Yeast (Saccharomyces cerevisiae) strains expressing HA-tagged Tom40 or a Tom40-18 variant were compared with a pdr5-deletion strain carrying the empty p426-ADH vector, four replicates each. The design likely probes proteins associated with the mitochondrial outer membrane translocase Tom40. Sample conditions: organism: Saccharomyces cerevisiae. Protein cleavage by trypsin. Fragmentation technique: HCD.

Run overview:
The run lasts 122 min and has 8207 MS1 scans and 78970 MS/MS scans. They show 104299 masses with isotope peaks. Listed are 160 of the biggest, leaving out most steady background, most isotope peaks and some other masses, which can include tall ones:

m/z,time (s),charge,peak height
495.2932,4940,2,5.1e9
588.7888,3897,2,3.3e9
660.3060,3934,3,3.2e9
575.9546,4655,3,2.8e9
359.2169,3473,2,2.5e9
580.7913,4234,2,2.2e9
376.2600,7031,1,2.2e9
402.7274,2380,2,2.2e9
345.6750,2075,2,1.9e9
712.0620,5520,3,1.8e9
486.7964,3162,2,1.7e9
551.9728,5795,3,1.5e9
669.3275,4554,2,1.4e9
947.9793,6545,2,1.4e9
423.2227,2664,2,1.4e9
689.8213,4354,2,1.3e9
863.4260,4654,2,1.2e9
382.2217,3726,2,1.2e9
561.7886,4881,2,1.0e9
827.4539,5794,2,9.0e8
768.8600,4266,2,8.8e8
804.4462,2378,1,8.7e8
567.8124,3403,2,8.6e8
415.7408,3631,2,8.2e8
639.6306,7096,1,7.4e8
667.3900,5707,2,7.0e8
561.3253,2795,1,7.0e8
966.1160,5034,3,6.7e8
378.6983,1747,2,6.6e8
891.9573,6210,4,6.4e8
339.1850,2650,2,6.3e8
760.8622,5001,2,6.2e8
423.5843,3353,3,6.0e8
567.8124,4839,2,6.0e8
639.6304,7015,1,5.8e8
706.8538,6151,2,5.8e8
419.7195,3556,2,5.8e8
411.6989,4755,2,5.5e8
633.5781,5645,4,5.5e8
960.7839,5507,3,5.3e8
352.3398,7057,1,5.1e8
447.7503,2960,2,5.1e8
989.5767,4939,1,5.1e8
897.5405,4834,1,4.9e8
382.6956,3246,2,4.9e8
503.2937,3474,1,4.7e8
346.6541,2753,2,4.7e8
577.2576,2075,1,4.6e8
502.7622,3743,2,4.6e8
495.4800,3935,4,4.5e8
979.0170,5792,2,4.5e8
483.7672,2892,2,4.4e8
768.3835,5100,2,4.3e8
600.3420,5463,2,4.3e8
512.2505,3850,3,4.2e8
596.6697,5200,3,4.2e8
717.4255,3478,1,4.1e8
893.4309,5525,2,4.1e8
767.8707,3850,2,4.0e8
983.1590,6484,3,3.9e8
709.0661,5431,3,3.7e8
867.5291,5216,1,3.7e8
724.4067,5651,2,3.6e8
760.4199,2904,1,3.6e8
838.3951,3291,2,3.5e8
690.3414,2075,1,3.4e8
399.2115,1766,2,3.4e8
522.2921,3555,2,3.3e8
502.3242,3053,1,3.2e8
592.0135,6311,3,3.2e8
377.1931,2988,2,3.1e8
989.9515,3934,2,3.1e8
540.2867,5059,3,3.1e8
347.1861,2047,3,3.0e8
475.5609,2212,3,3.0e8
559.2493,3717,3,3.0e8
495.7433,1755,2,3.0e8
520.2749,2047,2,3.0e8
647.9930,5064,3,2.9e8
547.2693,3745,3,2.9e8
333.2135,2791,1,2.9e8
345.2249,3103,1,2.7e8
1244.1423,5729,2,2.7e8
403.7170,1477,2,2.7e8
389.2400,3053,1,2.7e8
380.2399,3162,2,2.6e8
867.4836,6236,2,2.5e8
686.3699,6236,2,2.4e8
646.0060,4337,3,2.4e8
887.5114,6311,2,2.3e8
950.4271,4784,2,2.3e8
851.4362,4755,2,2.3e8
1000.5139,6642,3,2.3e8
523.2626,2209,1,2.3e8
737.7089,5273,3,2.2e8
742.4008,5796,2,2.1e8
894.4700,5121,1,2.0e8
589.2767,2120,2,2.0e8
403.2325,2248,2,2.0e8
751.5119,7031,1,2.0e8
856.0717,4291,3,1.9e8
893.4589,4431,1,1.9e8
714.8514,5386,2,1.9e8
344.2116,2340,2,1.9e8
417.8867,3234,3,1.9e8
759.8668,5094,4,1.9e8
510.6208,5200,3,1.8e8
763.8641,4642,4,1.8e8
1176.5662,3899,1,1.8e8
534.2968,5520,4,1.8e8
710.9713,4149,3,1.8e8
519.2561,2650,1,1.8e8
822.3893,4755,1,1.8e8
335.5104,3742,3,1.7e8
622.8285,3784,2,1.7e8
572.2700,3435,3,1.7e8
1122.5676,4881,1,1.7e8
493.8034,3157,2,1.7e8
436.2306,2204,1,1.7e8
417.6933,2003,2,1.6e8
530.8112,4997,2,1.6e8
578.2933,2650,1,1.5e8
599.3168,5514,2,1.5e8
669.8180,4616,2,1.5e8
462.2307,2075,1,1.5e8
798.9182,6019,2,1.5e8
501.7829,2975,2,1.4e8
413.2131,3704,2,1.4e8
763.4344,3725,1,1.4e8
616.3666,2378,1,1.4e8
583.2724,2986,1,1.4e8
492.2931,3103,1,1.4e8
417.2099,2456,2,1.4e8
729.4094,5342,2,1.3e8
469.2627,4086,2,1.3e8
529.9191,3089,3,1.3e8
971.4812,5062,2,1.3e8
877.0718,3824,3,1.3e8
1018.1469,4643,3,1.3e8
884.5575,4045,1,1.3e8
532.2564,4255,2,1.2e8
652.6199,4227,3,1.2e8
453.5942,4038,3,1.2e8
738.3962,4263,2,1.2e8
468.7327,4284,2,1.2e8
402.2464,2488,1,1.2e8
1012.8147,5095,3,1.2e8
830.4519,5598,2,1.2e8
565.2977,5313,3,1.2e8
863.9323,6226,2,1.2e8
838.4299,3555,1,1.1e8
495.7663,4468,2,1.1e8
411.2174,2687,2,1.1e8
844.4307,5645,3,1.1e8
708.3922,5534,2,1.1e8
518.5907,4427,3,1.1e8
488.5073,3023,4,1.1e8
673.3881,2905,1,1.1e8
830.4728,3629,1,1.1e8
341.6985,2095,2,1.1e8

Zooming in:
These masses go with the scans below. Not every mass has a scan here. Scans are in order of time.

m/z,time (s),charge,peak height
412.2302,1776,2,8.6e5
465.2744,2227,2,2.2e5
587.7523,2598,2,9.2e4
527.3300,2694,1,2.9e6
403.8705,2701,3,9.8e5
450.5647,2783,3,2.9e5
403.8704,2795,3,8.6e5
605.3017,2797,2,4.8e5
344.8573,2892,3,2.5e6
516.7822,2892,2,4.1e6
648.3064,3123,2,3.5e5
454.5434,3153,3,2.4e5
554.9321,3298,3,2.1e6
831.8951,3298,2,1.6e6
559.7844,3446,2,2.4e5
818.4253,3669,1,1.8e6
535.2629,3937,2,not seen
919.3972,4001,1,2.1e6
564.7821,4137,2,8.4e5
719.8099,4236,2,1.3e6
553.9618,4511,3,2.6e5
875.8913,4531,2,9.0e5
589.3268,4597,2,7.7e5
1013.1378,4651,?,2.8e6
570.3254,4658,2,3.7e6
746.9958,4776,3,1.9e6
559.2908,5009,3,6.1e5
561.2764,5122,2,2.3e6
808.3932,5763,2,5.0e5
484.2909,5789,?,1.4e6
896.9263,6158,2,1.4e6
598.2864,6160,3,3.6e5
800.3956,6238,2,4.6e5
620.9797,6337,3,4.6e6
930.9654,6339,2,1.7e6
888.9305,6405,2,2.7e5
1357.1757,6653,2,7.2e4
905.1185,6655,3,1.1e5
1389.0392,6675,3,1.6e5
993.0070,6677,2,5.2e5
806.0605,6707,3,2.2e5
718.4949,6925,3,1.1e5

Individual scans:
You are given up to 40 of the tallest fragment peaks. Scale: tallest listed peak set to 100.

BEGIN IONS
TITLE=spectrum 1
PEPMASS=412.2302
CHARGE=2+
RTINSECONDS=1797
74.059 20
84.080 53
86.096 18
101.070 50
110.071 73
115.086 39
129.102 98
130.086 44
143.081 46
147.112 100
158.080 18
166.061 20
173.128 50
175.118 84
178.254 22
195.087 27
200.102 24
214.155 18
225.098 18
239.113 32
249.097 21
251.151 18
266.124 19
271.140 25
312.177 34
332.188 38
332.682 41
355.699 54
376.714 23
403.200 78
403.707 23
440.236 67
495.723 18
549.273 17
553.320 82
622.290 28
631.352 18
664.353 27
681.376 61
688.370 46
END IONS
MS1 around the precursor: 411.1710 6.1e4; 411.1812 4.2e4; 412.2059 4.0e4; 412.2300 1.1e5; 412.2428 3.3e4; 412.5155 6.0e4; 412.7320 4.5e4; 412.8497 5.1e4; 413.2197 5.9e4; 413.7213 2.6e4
Peptide matches: {"AAQLQHR": 0.99}
Fragment matches: y(1) (175.118), y(2) (312.177), y(3) (440.236), y(4) (553.320), y(5) (681.376), y(6) 2+ (376.714), b(2) (143.081), b(3) (271.140), y(5)-NH3 (664.353), y(5)-NH3 2+ (332.682), a(2) (115.086), immonium L/I (86.096), immonium Q (101.070), immonium H (110.071)

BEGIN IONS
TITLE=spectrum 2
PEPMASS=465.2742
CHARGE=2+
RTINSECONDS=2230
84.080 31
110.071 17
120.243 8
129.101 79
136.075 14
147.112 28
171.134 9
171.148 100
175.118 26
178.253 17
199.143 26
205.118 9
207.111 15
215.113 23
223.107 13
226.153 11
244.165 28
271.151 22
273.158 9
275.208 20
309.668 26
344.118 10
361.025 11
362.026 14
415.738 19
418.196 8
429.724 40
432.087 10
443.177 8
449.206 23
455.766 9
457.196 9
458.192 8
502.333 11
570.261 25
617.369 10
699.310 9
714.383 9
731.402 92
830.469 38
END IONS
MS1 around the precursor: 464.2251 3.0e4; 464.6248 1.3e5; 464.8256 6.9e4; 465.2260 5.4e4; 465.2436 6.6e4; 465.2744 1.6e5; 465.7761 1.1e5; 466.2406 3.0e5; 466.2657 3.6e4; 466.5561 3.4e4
Peptide matches: {"VVNDNIKK": 0.99}
Fragment matches: y(1) (147.112), y(2) (275.208), y(4) (502.333), y(6) (731.402), y(7) (830.469), y(7) 2+ (415.738), b(2) (199.143), y(1)-H2O (129.101), a(2) (171.148), int NDN (344.118), immonium K-NH3 (84.080)

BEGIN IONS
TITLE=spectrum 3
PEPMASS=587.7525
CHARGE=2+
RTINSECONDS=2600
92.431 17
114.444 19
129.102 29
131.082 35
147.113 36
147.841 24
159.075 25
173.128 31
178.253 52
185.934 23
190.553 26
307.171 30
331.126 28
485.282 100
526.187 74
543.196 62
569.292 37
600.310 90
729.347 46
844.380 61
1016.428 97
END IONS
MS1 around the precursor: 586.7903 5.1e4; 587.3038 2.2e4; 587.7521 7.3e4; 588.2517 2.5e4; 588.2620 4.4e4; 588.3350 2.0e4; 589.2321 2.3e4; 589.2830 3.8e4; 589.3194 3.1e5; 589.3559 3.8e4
Peptide matches: {"ASGDDEDGGPVR": 0.90}
Fragment matches: y(5) (485.282), y(6) (600.310), y(7) (729.347), y(8) (844.380), y(10) (1016.428), b(2) (159.075), b(4) (331.126), a(2) (131.082)

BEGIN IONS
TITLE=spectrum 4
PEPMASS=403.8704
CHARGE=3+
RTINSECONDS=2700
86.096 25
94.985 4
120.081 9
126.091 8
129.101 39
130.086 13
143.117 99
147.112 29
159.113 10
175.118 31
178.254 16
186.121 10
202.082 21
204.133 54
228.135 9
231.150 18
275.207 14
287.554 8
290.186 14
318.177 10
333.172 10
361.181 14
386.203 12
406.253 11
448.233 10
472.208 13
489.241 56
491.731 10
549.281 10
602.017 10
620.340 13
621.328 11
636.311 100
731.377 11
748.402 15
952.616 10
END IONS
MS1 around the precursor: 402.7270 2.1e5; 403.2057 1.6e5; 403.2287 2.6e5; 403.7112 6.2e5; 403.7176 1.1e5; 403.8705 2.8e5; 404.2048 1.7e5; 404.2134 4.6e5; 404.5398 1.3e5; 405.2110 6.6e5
Peptide matches: {"INSM(+15.99)QDVMKK": 0.99}
Fragment matches: y(1) (147.112), y(2) (275.207), y(3) (406.253), y(5) (620.340), y(6) (748.402), y(8) 2+ (491.731), b(2) (228.135), y(1)-H2O (129.101), y(1)-NH3 (130.086), y(6)-NH3 (731.377), immonium L/I (86.096)

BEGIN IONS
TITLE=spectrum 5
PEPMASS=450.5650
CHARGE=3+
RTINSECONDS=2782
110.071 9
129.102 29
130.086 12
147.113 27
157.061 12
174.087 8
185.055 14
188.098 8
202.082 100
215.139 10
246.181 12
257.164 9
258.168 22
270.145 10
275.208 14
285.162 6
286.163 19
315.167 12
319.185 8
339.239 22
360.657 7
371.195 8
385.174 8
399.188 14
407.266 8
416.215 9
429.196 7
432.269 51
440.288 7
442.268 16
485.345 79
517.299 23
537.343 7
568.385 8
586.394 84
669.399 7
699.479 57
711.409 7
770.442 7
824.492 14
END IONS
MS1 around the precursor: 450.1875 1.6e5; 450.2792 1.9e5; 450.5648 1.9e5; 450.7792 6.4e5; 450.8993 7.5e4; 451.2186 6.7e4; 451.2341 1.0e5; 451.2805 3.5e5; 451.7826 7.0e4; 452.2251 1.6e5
Peptide matches: {"HQHSTELPSSVK": 0.90}
Fragment matches: y(1) (147.113), y(2) (246.181), y(5) (517.299), b(6) 2+ (360.657), y(1)-H2O (129.102), y(1)-NH3 (130.086), b(3)-H2O (385.174), immonium H (110.071)
Likely interfering peptide: SNITPLKK, charge 2, m/z 450.78; its peaks: b(2) (202.082), y(2) (275.208), b(3) (315.167), b(4) (416.215), y(4) (485.345), y(5) (586.394), y(6) (699.479)

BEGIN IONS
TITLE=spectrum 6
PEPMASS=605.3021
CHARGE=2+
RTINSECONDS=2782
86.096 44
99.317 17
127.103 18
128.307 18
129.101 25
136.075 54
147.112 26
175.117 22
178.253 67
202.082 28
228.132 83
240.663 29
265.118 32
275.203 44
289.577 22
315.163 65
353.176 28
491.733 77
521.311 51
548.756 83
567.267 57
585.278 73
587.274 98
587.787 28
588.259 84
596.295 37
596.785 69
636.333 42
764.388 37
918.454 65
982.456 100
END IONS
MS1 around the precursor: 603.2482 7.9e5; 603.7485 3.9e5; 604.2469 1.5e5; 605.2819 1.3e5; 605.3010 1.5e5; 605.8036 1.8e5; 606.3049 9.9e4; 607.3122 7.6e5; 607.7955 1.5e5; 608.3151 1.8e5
Same neutral mass as scan 4, in a different charge state. A modification may sit on another residue here, which would move the fragments between the two sites. Recurring here: that scan's b(2), y(1), y(2) and y(8) 2+.
Peptide matches: {"INSMQDVM(+15.99)KK": 0.99}
Fragment matches: y(1) (147.112), y(2) (275.203), y(4) (521.311), y(5) (636.333), y(6) (764.388), y(8) (982.456), y(8) 2+ (491.733), y(9) 2+ (548.756), b(2) (228.132), b(3) (315.163), y(1)-H2O (129.101), p-H2O 2+ (596.295), p-NH3 2+ (596.785), int NS (202.082), immonium L/I (86.096)

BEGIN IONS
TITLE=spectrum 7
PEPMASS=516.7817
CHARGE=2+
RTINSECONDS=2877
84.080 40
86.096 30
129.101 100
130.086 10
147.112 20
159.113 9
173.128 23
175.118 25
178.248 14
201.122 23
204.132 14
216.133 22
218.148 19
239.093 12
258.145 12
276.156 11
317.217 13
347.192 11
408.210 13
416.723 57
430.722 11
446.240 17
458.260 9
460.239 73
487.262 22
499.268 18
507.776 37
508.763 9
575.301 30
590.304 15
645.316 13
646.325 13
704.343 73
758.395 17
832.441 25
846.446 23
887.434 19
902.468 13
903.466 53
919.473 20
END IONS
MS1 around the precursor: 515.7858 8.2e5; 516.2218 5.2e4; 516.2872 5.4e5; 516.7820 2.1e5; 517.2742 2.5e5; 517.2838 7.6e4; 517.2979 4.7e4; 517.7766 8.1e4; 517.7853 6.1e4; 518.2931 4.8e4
Peptide matches: {"LSKELEDAK": 0.99}
Fragment matches: y(1) (147.112), y(2) (218.148), y(5) (575.301), y(6) (704.343), y(7) (832.441), y(7) 2+ (416.723), y(8) (919.473), y(8) 2+ (460.239), b(2) (201.122), b(4) (458.260), b(7) 2+ (408.210), y(1)-H2O (129.101), y(1)-NH3 (130.086), a(2) (173.128), p-H2O 2+ (507.776), int SK (216.133), int KE (258.145), immonium K-NH3 (84.080), immonium L/I (86.096)

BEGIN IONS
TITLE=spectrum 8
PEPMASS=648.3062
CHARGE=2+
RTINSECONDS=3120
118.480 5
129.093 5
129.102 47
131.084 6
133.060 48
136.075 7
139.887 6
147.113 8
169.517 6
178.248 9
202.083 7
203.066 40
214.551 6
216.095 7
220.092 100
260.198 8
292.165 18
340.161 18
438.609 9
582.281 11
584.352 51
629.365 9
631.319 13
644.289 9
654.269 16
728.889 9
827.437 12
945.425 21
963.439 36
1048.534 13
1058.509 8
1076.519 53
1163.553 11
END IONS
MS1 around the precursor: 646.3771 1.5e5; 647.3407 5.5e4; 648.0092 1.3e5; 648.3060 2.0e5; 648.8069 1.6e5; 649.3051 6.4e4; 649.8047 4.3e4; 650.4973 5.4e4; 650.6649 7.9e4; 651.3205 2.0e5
Peptide matches: {"KYPNQC[+71.0371]GTISN": 0.90}
Fragment matches: y(1) (133.060), y(2) (220.092), b(2) (292.165), b(5) (631.319), b(8) (963.439), b(9) (1076.519), b(10) (1163.553), b(10) 2+ (582.281), y(2)-H2O (202.083), y(2)-NH3 (203.066), b(8)-H2O (945.425), b(9)-H2O (1058.509), int PNQ (340.161), immonium Y (136.075)

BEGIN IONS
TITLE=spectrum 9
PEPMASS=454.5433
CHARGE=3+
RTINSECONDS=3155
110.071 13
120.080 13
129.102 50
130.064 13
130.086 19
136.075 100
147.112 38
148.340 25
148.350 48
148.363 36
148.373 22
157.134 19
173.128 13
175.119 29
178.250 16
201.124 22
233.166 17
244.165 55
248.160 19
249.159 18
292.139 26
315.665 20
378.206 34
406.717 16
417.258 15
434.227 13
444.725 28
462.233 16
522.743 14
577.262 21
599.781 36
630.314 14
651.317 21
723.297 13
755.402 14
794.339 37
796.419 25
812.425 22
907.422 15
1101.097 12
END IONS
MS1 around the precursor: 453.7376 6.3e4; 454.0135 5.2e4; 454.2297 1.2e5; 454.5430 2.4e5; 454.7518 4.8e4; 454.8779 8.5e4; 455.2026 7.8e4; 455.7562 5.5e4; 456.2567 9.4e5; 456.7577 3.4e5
Peptide matches: {"YPGHIAC[+71.0371]DGETK": 0.90}
Fragment matches: y(1) (147.112), y(2) (248.160), y(4) (434.227), y(6) (723.297), y(7) (794.339), y(8) (907.422), y(9) 2+ (522.743), y(11) 2+ (599.781), y(1)-H2O (129.102), y(1)-NH3 (130.086), int PGH (292.139), immonium H (110.071), immonium Y (136.075)

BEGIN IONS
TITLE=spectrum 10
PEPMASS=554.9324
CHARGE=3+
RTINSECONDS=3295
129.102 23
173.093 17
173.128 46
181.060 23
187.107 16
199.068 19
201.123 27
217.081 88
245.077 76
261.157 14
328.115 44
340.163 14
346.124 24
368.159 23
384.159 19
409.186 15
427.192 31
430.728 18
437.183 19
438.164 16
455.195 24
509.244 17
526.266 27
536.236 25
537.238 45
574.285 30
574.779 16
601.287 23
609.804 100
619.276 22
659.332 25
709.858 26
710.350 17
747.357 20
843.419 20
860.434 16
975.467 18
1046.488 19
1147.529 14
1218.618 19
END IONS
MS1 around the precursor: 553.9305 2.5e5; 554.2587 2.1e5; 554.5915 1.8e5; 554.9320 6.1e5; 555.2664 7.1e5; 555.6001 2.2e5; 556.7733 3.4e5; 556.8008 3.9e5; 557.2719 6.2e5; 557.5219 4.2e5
Peptide matches: {"DETVATADIKNEDKN": 0.99}
Fragment matches: y(2) (261.157), y(5) (619.276), y(6) (747.357), y(7) (860.434), y(7) 2+ (430.728), y(8) (975.467), y(10) 2+ (574.285), y(11) (1218.618), y(11) 2+ (609.804), y(12) 2+ (659.332), y(13) 2+ (709.858), b(2) (245.077), b(3) (346.124), y(7)-NH3 (843.419), y(11)-NH3 2+ (601.287), b(3)-H2O (328.115), a(2) (217.081), int AT (173.093), int TV-CO (173.128), int TV (201.123)

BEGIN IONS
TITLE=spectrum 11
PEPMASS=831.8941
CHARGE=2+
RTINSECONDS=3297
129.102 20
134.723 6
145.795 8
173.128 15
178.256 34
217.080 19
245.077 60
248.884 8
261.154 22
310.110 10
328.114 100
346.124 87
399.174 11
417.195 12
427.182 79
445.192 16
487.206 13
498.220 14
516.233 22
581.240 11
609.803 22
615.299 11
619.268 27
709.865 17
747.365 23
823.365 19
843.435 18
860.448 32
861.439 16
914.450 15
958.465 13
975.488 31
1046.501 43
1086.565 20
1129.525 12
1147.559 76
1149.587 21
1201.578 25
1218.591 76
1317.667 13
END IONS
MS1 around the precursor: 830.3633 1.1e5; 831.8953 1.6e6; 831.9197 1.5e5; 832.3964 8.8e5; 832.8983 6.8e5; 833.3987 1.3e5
The same neutral mass as scan 10, in a different charge state and at about the same time. The peaks in common include scan 10's y(2), y(5), y(6), y(7), y(8), y(11), y(11) 2+ and y(13) 2+.
Peptide matches: {"DETVATADIKNEDKN": 0.99}
Fragment matches: y(2) (261.154), y(5) (619.268), y(6) (747.365), y(7) (860.448), y(8) (975.488), y(9) (1046.501), y(10) (1147.559), y(11) (1218.591), y(11) 2+ (609.803), y(12) (1317.667), y(13) 2+ (709.865), b(2) (245.077), b(3) (346.124), b(4) (445.192), b(5) (516.233), y(11)-NH3 (1201.578), b(3)-H2O (328.114), b(4)-H2O (427.182), b(5)-H2O (498.220), a(2) (217.080), a(4) (417.195)

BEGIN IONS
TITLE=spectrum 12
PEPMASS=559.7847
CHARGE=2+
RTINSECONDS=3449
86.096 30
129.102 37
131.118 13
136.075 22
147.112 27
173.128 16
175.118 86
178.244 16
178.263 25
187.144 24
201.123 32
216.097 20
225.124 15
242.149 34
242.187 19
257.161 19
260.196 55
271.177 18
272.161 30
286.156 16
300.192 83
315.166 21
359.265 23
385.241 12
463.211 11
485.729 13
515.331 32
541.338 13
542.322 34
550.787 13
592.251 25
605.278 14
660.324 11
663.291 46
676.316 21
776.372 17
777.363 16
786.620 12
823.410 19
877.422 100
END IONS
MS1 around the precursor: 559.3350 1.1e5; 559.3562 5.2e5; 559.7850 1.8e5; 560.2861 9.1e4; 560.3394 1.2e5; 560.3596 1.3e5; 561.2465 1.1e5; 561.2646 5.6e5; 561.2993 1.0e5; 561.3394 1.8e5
Peptide matches: {"LQTLAENC[+71.0371]R": 0.90}
Fragment matches: y(1) (175.118), y(3) (463.211), y(4) (592.251), y(5) (663.291), y(6) (776.372), y(7) (877.422), b(2) (242.149), b(2)-NH3 (225.124), p-H2O 2+ (550.787), immonium L/I (86.096)

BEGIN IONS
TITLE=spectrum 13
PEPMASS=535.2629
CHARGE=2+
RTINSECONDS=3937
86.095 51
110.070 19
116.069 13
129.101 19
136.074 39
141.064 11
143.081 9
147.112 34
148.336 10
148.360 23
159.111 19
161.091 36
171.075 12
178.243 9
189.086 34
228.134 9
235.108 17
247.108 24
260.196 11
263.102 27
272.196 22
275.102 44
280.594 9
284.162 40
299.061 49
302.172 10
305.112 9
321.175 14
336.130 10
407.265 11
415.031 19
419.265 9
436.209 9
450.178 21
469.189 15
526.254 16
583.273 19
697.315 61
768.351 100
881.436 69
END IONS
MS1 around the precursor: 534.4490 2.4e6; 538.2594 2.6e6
Peptide matches: {"STLANFDSSK": 0.99}
Fragment matches: y(1) (147.112), y(3) (321.175), y(4) (436.209), y(5) (583.273), y(6) (697.315), y(7) (768.351), y(8) (881.436), b(2) (189.086), b(3) (302.172), y(1)-H2O (129.101), b(2)-H2O (171.075), b(3)-H2O (284.162), a(2) (161.091), p-H2O 2+ (526.254), int FD-CO (235.108), int FD (263.102), immonium L/I (86.095)

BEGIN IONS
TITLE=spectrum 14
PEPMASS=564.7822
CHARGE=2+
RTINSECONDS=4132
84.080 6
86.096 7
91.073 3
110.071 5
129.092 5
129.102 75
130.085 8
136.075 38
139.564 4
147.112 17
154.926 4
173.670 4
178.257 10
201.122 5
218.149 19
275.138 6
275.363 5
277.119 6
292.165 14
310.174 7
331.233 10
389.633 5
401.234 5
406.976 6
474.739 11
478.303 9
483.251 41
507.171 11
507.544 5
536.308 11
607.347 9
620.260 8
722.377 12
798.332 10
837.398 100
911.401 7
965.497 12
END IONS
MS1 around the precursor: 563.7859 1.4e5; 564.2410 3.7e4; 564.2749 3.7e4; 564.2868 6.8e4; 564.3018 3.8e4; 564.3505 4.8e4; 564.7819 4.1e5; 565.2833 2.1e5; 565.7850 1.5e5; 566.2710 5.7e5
Peptide matches: {"YKDDEFLAK": 0.99}
Fragment matches: y(1) (147.112), y(2) (218.149), y(3) (331.233), y(4) (478.303), y(5) (607.347), y(6) (722.377), y(7) (837.398), y(8) (965.497), y(8) 2+ (483.251), b(2) (292.165), b(6) (798.332), y(1)-H2O (129.102), y(1)-NH3 (130.085), y(2)-NH3 (201.122), y(8)-NH3 2+ (474.739), b(2)-NH3 (275.138), int EF (277.119), int DDEF (507.171), immonium K-NH3 (84.080), immonium L/I (86.096), immonium Y (136.075)

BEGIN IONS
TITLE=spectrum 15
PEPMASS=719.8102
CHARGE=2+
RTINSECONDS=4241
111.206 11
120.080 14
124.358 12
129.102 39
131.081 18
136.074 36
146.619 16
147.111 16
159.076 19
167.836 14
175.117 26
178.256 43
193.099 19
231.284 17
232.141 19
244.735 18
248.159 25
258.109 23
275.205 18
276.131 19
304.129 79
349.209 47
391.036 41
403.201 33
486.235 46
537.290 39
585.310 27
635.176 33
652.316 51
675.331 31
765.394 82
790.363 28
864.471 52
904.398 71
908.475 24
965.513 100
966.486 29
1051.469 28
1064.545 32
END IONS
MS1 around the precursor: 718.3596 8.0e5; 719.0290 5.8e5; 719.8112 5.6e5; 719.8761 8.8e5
Peptide matches: {"ASDNFNDYYTTK": 0.99}
Fragment matches: y(1) (147.111), y(2) (248.159), y(3) (349.209), y(5) (675.331), y(6) (790.363), y(7) (904.398), y(8) (1051.469), b(2) (159.076), y(1)-H2O (129.102), a(2) (131.081), immonium F (120.080), immonium Y (136.074)

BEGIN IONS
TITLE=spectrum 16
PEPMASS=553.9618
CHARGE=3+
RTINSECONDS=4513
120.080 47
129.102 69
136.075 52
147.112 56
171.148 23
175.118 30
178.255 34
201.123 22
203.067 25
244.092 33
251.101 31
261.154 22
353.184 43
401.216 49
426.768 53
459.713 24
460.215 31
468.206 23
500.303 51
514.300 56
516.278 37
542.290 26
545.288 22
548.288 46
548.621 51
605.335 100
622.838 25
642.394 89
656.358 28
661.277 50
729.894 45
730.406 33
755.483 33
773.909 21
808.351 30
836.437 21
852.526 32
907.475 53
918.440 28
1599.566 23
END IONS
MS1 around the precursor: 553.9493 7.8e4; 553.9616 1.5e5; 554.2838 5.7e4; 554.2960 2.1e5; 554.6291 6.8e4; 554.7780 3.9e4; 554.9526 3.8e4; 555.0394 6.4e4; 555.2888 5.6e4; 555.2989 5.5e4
Peptide matches: {"NSSKEDFPIKLPER": 0.99}
Fragment matches: y(1) (175.118), y(3) (401.216), y(4) (514.300), y(5) (642.394), y(6) (755.483), y(7) (852.526), y(7) 2+ (426.768), y(8) 2+ (500.303), y(12) 2+ (729.894), b(6) (661.277), b(7) (808.351), p-NH3 3+ (548.288), immonium F (120.080), p-NH3 3+ isotope (548.621)

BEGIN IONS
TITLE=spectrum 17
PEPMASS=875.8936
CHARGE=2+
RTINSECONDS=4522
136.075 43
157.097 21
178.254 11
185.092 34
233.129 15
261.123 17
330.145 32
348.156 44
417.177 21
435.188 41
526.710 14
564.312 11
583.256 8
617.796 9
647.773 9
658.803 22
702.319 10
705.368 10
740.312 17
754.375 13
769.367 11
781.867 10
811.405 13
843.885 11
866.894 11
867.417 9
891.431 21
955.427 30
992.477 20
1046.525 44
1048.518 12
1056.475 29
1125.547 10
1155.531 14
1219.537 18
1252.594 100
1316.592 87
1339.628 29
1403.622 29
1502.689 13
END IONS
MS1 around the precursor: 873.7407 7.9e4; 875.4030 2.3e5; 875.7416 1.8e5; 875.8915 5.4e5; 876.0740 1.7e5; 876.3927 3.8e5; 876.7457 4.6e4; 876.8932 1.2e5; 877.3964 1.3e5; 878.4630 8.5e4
Peptide matches: {"SPYSPYTGEGM(+15.99)LYNR": 0.99}
Fragment matches: y(6) (769.367), y(8) (955.427), y(9) (1056.475), y(10) (1219.537), y(11) (1316.592), y(11) 2+ (658.803), y(12) (1403.622), y(12) 2+ (702.319), b(2) (185.092), b(3) (348.156), b(4) (435.188), y(6)-CH4SO (705.368), y(8)-CH4SO (891.431), y(9)-CH4SO (992.477), y(11)-CH4SO (1252.594), y(12)-CH4SO (1339.628), y(13)-CH4SO (1502.689), b(3)-H2O (330.145), b(4)-H2O (417.177), a(2) (157.097), p-CH4SO 2+ (843.885), p-H2O 2+ (866.894), int PY-CO (233.129), int PY (261.123), immonium Y (136.075)

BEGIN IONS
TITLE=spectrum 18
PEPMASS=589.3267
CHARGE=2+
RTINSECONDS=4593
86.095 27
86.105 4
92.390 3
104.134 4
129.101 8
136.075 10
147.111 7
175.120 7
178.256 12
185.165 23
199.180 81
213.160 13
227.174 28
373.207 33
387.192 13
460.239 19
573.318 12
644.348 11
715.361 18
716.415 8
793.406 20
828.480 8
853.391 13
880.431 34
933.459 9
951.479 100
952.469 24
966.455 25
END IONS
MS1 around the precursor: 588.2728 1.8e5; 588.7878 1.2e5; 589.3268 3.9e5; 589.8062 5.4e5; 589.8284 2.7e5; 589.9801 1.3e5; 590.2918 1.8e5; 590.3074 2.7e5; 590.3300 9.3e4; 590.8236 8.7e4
Peptide matches: {"LIASGYLSPEK": 0.99}
Fragment matches: y(1) (147.111), y(3) (373.207), y(4) (460.239), y(5) (573.318), y(7) (793.406), y(8) (880.431), y(9) (951.479), b(2) (227.174), y(1)-H2O (129.101), y(9)-H2O (933.459), a(2) (199.180), immonium L/I (86.095), immonium Y (136.075)

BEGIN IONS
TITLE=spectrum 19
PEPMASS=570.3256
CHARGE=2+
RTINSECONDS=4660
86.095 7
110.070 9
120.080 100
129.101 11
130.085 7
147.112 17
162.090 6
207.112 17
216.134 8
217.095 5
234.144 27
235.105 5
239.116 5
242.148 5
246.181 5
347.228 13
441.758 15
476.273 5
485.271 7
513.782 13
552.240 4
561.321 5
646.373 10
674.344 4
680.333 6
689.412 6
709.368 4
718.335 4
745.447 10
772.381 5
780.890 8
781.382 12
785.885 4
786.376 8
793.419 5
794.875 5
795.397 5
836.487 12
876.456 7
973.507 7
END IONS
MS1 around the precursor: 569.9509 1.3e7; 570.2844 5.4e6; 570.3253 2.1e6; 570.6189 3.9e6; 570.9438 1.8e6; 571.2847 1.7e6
Peptide matches: {"IGSHVDALTVK": 0.99}
Fragment matches: y(1) (147.112), y(2) (246.181), y(3) (347.228), y(6) (646.373), y(7) (745.447), y(8) 2+ (441.758), y(9) 2+ (485.271), y(10) 2+ (513.782), b(7) (680.333), b(8) (793.419), y(1)-H2O (129.101), y(1)-NH3 (130.085), b(9)-H2O (876.456), p-H2O 2+ (561.321), immonium L/I (86.095), immonium H (110.070)

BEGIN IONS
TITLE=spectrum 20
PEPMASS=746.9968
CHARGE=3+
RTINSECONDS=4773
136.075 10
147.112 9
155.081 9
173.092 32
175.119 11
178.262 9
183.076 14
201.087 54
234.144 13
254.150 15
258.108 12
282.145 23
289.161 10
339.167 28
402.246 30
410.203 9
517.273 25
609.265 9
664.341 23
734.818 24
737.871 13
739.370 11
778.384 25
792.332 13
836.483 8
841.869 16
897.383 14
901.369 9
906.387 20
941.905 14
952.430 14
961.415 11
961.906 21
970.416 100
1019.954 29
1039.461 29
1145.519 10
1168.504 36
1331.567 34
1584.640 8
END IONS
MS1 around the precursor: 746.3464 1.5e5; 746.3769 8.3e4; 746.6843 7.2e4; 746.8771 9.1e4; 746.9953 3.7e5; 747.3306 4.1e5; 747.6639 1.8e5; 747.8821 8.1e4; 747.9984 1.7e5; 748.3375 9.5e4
Peptide matches: {"EAVGAEVDHYESC[+71.0371]NFDINR": 0.90}
Fragment matches: y(1) (175.119), y(2) (289.161), y(3) (402.246), y(4) (517.273), y(5) (664.341), y(6) (778.384), y(7) (952.430), y(8) (1039.461), y(9) (1168.504), y(10) (1331.567), y(11) 2+ (734.818), y(12) 2+ (792.332), y(13) 2+ (841.869), y(14) 2+ (906.387), y(15) 2+ (941.905), y(16) 2+ (970.416), y(17) 2+ (1019.954), b(2) (201.087), y(14)-H2O 2+ (897.383), y(16)-H2O 2+ (961.415), y(16)-NH3 2+ (961.906), b(2)-H2O (183.076), b(3)-H2O (282.145), b(4)-H2O (339.167), b(5)-H2O (410.203), a(2) (173.092), int GAE (258.108), immonium Y (136.075)

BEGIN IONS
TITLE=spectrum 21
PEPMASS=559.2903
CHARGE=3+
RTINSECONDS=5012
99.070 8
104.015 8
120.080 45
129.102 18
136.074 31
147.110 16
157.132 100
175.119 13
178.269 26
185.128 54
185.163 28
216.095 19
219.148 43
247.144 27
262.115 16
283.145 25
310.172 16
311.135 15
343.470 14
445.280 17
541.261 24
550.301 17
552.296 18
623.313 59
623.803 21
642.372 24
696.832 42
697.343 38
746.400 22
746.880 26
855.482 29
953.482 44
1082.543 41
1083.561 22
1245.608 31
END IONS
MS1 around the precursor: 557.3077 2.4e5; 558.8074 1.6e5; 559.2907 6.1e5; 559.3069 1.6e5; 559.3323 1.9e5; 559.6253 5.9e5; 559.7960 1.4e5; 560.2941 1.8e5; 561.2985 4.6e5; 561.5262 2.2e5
Peptide matches: {"AIVFYETDGKLEYK": 0.99}
Fragment matches: y(1) (147.110), y(2) (310.172), y(4) (552.296), y(8) (953.482), y(9) (1082.543), y(10) (1245.608), y(10) 2+ (623.313), y(11) 2+ (696.832), b(2) (185.128), y(1)-H2O (129.102), a(2) (157.132), int VF-CO (219.148), int VF (247.144), int FY (311.135), immonium F (120.080), immonium Y (136.074)

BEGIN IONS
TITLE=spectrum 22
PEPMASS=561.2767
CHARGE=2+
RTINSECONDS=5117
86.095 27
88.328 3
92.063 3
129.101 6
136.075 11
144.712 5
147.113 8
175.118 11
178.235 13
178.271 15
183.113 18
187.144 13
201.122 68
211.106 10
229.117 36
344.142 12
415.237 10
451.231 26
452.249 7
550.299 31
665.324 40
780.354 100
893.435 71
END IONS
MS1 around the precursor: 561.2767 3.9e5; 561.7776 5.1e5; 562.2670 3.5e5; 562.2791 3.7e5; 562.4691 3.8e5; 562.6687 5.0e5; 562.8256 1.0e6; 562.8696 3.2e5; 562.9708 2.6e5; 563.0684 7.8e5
Peptide matches: {"EVIDDVFER": 0.99}
Fragment matches: y(1) (175.118), y(3) (451.231), y(4) (550.299), y(5) (665.324), y(6) (780.354), y(7) (893.435), b(2) (229.117), b(2)-H2O (211.106), a(2) (201.122), immonium L/I (86.095)

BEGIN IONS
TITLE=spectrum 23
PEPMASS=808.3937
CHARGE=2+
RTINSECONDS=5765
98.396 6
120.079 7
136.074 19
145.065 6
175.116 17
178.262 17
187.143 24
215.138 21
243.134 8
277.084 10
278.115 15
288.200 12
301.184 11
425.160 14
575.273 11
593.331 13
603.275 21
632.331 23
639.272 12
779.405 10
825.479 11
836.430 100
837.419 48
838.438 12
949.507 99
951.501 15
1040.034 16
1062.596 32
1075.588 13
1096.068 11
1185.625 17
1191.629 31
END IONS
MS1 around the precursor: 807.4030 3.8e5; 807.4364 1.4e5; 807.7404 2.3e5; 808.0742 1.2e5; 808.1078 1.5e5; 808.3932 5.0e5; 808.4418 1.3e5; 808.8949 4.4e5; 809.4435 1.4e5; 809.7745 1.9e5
Peptide matches: {"GGYM(+15.99)EIIGFSQEIR": 0.99}
Fragment matches: y(1) (175.116), y(2) (288.200), y(5) (632.331), y(6) (779.405), y(7) (836.430), y(8) (949.507), y(9) (1062.596), y(10) (1191.629), b(3) (278.115), b(6)-CH4SO (603.275), int EI-CO (215.138), int EI (243.134), int M(+15.99)E (277.084), immonium F (120.079), immonium Y (136.074)

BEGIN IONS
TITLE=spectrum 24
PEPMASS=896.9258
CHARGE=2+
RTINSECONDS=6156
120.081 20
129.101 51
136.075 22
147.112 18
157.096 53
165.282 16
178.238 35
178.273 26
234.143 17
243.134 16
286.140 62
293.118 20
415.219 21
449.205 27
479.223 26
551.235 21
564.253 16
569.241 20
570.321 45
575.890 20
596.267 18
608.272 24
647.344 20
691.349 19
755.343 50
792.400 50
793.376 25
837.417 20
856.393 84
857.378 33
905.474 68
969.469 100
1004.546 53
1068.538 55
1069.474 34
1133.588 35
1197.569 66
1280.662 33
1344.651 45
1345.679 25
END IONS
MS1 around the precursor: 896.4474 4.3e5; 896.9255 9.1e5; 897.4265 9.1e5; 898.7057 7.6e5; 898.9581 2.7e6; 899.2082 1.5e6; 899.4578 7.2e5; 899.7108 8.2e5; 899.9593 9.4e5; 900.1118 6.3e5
Peptide matches: {"GVEYFEVITFEM(+15.99)GQK": 0.99}
Fragment matches: y(1) (147.112), y(4) (479.223), y(5) (608.272), y(6) (755.343), y(7) (856.393), y(8) (969.469), y(9) (1068.538), y(10) (1197.569), y(11) (1344.651), b(2) (157.096), b(3) (286.140), b(4) (449.205), b(5) (596.267), y(8)-CH4SO (905.474), y(9)-CH4SO (1004.546), y(10)-CH4SO (1133.588), a(2) (129.101), immonium F (120.081), immonium Y (136.075)

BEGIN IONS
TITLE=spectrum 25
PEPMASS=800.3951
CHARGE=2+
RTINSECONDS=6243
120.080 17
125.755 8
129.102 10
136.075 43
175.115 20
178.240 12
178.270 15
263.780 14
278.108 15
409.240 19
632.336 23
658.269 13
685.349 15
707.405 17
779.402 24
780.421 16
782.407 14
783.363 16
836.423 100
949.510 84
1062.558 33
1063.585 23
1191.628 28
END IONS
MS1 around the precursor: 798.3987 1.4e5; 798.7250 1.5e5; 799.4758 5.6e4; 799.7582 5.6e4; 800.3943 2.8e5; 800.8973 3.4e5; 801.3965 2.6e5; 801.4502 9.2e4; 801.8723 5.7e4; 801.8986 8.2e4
Relative to scan 23, the neutral mass is about 16.00 Da lighter. The peaks in common include scan 23's b(3), y(1), y(5), y(6), y(7), y(8) and y(10).
Peptide matches: {"GGYMEIIGFSQEIR": 0.99}
Fragment matches: y(1) (175.115), y(5) (632.336), y(6) (779.402), y(7) (836.423), y(8) (949.510), y(10) (1191.628), b(3) (278.108), immonium F (120.080), immonium Y (136.075)

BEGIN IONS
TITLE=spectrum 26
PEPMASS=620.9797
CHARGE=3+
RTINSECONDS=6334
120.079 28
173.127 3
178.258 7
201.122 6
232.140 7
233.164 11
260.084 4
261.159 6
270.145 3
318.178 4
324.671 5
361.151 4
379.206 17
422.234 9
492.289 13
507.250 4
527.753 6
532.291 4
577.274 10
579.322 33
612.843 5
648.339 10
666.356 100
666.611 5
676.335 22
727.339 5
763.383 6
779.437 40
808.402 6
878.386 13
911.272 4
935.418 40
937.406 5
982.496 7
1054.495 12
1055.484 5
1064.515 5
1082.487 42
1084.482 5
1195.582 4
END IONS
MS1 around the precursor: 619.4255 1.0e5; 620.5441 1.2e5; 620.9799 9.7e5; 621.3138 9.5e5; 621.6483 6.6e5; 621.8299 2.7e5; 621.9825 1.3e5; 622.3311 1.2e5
Peptide matches: {"YRGEAVSDGFLSSLFGR": 0.99}
Fragment matches: y(2) (232.140), y(3) (379.206), y(4) (492.289), y(5) (579.322), y(6) (666.356), y(7) (779.437), b(5) (577.274), b(6) (676.335), b(7) (763.383), b(8) (878.386), b(9) (935.418), b(10) (1082.487), b(11) (1195.582), y(6)-H2O (648.339), y(6)-H2O 2+ (324.671), a(10) (1054.495), int LS-CO (173.127), int LS (201.122), int FL-CO (233.164), int SDG (260.084), int FL (261.159), int GFL (318.178), immonium F (120.079)

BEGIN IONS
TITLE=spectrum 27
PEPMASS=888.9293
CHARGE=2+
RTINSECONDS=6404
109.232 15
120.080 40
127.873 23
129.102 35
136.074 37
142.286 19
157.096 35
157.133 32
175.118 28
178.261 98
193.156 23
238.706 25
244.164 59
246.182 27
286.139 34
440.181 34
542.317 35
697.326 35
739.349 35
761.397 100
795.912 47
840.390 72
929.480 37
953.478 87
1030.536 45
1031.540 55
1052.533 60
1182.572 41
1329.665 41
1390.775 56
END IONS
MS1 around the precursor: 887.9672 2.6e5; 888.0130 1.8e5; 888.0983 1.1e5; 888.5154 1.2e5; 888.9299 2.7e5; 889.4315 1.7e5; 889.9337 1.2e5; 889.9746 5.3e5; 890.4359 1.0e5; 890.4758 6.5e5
Relative to scan 24, this peptide measures about 15.99 Da lighter. Recurring here: scan 24's b(2) and b(3). Shifted by that mass: scan 24's y(6) to 739.349, y(7) to 840.390, y(8) to 953.478, y(9) to 1052.533.
Peptide matches: {"GVEYFEVITFEMGQK": 0.90}
Fragment matches: y(6) (739.349), y(7) (840.390), y(8) (953.478), y(9) (1052.533), b(2) (157.096), b(3) (286.139), a(2) (129.102), int EYF (440.181), immonium F (120.080), immonium Y (136.074)

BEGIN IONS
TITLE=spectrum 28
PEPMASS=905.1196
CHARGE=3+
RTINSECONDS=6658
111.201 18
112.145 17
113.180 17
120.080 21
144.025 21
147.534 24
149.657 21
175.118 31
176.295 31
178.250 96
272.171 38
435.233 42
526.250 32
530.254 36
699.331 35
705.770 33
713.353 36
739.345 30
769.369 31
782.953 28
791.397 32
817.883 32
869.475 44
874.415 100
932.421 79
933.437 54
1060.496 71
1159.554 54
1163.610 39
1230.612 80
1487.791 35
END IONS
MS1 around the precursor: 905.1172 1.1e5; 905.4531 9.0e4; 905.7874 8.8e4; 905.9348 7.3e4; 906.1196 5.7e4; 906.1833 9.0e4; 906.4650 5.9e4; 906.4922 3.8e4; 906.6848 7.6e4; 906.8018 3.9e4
Peptide matches: {"AGDWVAISGAAGGLGSLAVQYATAMGYR": 0.90}
Fragment matches: y(1) (175.118), y(4) (526.250), y(7) (769.369), y(8) (932.421), y(9) (1060.496), y(10) (1159.554), y(11) (1230.612), b(7) (713.353)

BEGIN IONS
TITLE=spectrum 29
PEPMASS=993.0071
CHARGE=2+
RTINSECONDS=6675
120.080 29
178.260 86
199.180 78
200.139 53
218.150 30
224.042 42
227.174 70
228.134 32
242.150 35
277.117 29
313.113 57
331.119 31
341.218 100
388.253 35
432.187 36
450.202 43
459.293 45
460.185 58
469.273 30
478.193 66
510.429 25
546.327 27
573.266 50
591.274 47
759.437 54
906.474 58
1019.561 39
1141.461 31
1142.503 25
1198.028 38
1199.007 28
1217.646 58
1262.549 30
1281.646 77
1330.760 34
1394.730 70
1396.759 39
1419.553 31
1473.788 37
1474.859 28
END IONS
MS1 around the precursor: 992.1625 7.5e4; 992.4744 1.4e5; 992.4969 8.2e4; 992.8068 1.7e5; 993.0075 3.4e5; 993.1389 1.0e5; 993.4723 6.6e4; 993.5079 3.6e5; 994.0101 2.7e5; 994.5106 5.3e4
Peptide matches: {"ESNFLIDFLM(+15.99)GGVSAAVAK": 0.99}
Fragment matches: y(2) (218.150), y(4) (388.253), y(5) (459.293), y(6) (546.327), y(9) (759.437), y(10) (906.474), y(11) (1019.561), y(13) (1281.646), y(14) (1394.730), b(3) (331.119), b(4) (478.193), b(5) (591.274), y(2)-H2O (200.139), y(13)-CH4SO (1217.646), b(3)-H2O (313.113), b(4)-H2O (460.185), b(5)-H2O (573.266), int LI-CO (199.180), int LI (227.174), int AAV (242.150), immonium F (120.080)

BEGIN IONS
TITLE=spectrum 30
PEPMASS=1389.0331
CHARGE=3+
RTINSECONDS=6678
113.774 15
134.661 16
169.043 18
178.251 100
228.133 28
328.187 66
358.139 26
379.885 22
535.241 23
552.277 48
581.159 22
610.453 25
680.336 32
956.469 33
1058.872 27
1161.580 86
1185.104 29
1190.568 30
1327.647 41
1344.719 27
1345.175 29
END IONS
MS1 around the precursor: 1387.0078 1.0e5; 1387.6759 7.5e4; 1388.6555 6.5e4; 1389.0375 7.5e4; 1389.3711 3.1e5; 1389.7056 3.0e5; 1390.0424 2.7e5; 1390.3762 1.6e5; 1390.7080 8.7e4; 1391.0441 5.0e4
Peptide matches: {"LDVVQTYNQDTVTGPLVPLVAIDAWEHAYYLQYQNK": 0.60, "anything else": 0.40}
Fragment matches: y(4) (552.277), y(5) (680.336), y(7) (956.469), y(9) (1190.568), y(10) (1327.647), y(19) 2+ (1161.580), b(3) (328.187), y(4)-NH3 (535.241), int VQ (228.133)

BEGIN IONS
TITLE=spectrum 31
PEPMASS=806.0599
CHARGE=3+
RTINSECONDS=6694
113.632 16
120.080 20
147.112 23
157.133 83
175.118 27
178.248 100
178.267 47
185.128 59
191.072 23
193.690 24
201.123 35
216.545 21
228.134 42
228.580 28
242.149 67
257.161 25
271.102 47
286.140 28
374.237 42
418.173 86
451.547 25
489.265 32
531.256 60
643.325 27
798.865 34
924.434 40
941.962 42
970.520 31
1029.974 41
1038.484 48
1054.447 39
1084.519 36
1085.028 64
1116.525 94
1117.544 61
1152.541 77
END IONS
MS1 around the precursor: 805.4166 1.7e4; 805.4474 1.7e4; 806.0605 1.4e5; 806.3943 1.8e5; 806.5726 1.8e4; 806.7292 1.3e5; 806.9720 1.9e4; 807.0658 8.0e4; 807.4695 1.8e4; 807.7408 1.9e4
Peptide matches: {"LAGVEVSELIQM(+15.99)DLDLFDVQK + a calcium ion in place of two protons (+37.947 Da) (site open)": 0.40, "anything else": 0.60}
Fragment matches: y(1) (147.112), y(3) (374.237), y(4) (489.265), y(15) 2+ (924.434), y(17) 2+ (1038.484), y(19) 2+ (1116.525), b(2) (185.128), b(3) (242.149), y(2)-H2O (257.161), y(17)-NH3 2+ (1029.974), y(19)-CH4SO 2+ (1084.519), a(2) (157.133), int AGV (228.134), int GVE (286.140), immonium F (120.080), y(19)-CH4SO 2+ isotope (1085.028)

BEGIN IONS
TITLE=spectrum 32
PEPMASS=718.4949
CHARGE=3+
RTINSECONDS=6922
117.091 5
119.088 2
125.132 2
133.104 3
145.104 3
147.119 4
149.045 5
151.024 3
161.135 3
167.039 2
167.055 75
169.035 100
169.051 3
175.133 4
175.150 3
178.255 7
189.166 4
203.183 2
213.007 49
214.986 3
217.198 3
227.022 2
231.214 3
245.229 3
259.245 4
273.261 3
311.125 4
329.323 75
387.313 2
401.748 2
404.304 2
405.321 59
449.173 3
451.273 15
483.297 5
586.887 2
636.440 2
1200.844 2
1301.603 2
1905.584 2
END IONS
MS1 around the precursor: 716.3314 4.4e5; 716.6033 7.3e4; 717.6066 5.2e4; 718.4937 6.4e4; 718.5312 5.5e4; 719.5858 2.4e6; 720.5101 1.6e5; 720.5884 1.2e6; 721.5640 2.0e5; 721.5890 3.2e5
Peptide matches: not identified

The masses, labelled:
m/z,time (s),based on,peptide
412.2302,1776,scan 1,AAQLQHR
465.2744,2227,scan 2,VVNDNIKK
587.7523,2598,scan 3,ASGDDEDGGPVR
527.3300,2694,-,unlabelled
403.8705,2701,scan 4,INSM(+15.99)QDVMKK
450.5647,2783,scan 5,HQHSTELPSSVK
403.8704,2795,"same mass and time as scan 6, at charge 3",INSMQDVM(+15.99)KK
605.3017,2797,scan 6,INSMQDVM(+15.99)KK
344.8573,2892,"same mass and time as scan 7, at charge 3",LSKELEDAK
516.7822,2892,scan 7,LSKELEDAK
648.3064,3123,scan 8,KYPNQC[+71.0371]GTISN
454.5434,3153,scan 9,YPGHIAC[+71.0371]DGETK
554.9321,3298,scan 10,DETVATADIKNEDKN
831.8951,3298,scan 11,DETVATADIKNEDKN
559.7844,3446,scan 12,LQTLAENC[+71.0371]R
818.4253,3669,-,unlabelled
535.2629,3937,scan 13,STLANFDSSK
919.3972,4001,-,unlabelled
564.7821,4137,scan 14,YKDDEFLAK
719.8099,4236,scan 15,ASDNFNDYYTTK
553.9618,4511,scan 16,NSSKEDFPIKLPER
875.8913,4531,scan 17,SPYSPYTGEGM(+15.99)LYNR
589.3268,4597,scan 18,LIASGYLSPEK
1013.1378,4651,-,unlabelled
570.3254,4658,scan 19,IGSHVDALTVK
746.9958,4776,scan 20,EAVGAEVDHYESC[+71.0371]NFDINR
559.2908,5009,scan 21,AIVFYETDGKLEYK
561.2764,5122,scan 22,EVIDDVFER
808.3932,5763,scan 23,GGYM(+15.99)EIIGFSQEIR
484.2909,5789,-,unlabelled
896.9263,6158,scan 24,GVEYFEVITFEM(+15.99)GQK
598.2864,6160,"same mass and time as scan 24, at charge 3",GVEYFEVITFEM(+15.99)GQK
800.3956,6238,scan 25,GGYMEIIGFSQEIR
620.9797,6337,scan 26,YRGEAVSDGFLSSLFGR
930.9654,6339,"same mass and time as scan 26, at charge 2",YRGEAVSDGFLSSLFGR
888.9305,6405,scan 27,GVEYFEVITFEMGQK
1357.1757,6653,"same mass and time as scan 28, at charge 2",AGDWVAISGAAGGLGSLAVQYATAMGYR
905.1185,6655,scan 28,AGDWVAISGAAGGLGSLAVQYATAMGYR
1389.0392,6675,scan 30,LDVVQTYNQDTVTGPLVPLVAIDAWEHAYYLQYQNK (uncertain)
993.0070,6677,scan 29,ESNFLIDFLM(+15.99)GGVSAAVAK
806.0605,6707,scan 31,LAGVEVSELIQM(+15.99)DLDLFDVQK with a calcium ion in place of two protons (+37.947 Da); the site is not settled (only a guess)
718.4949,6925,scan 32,unlabelled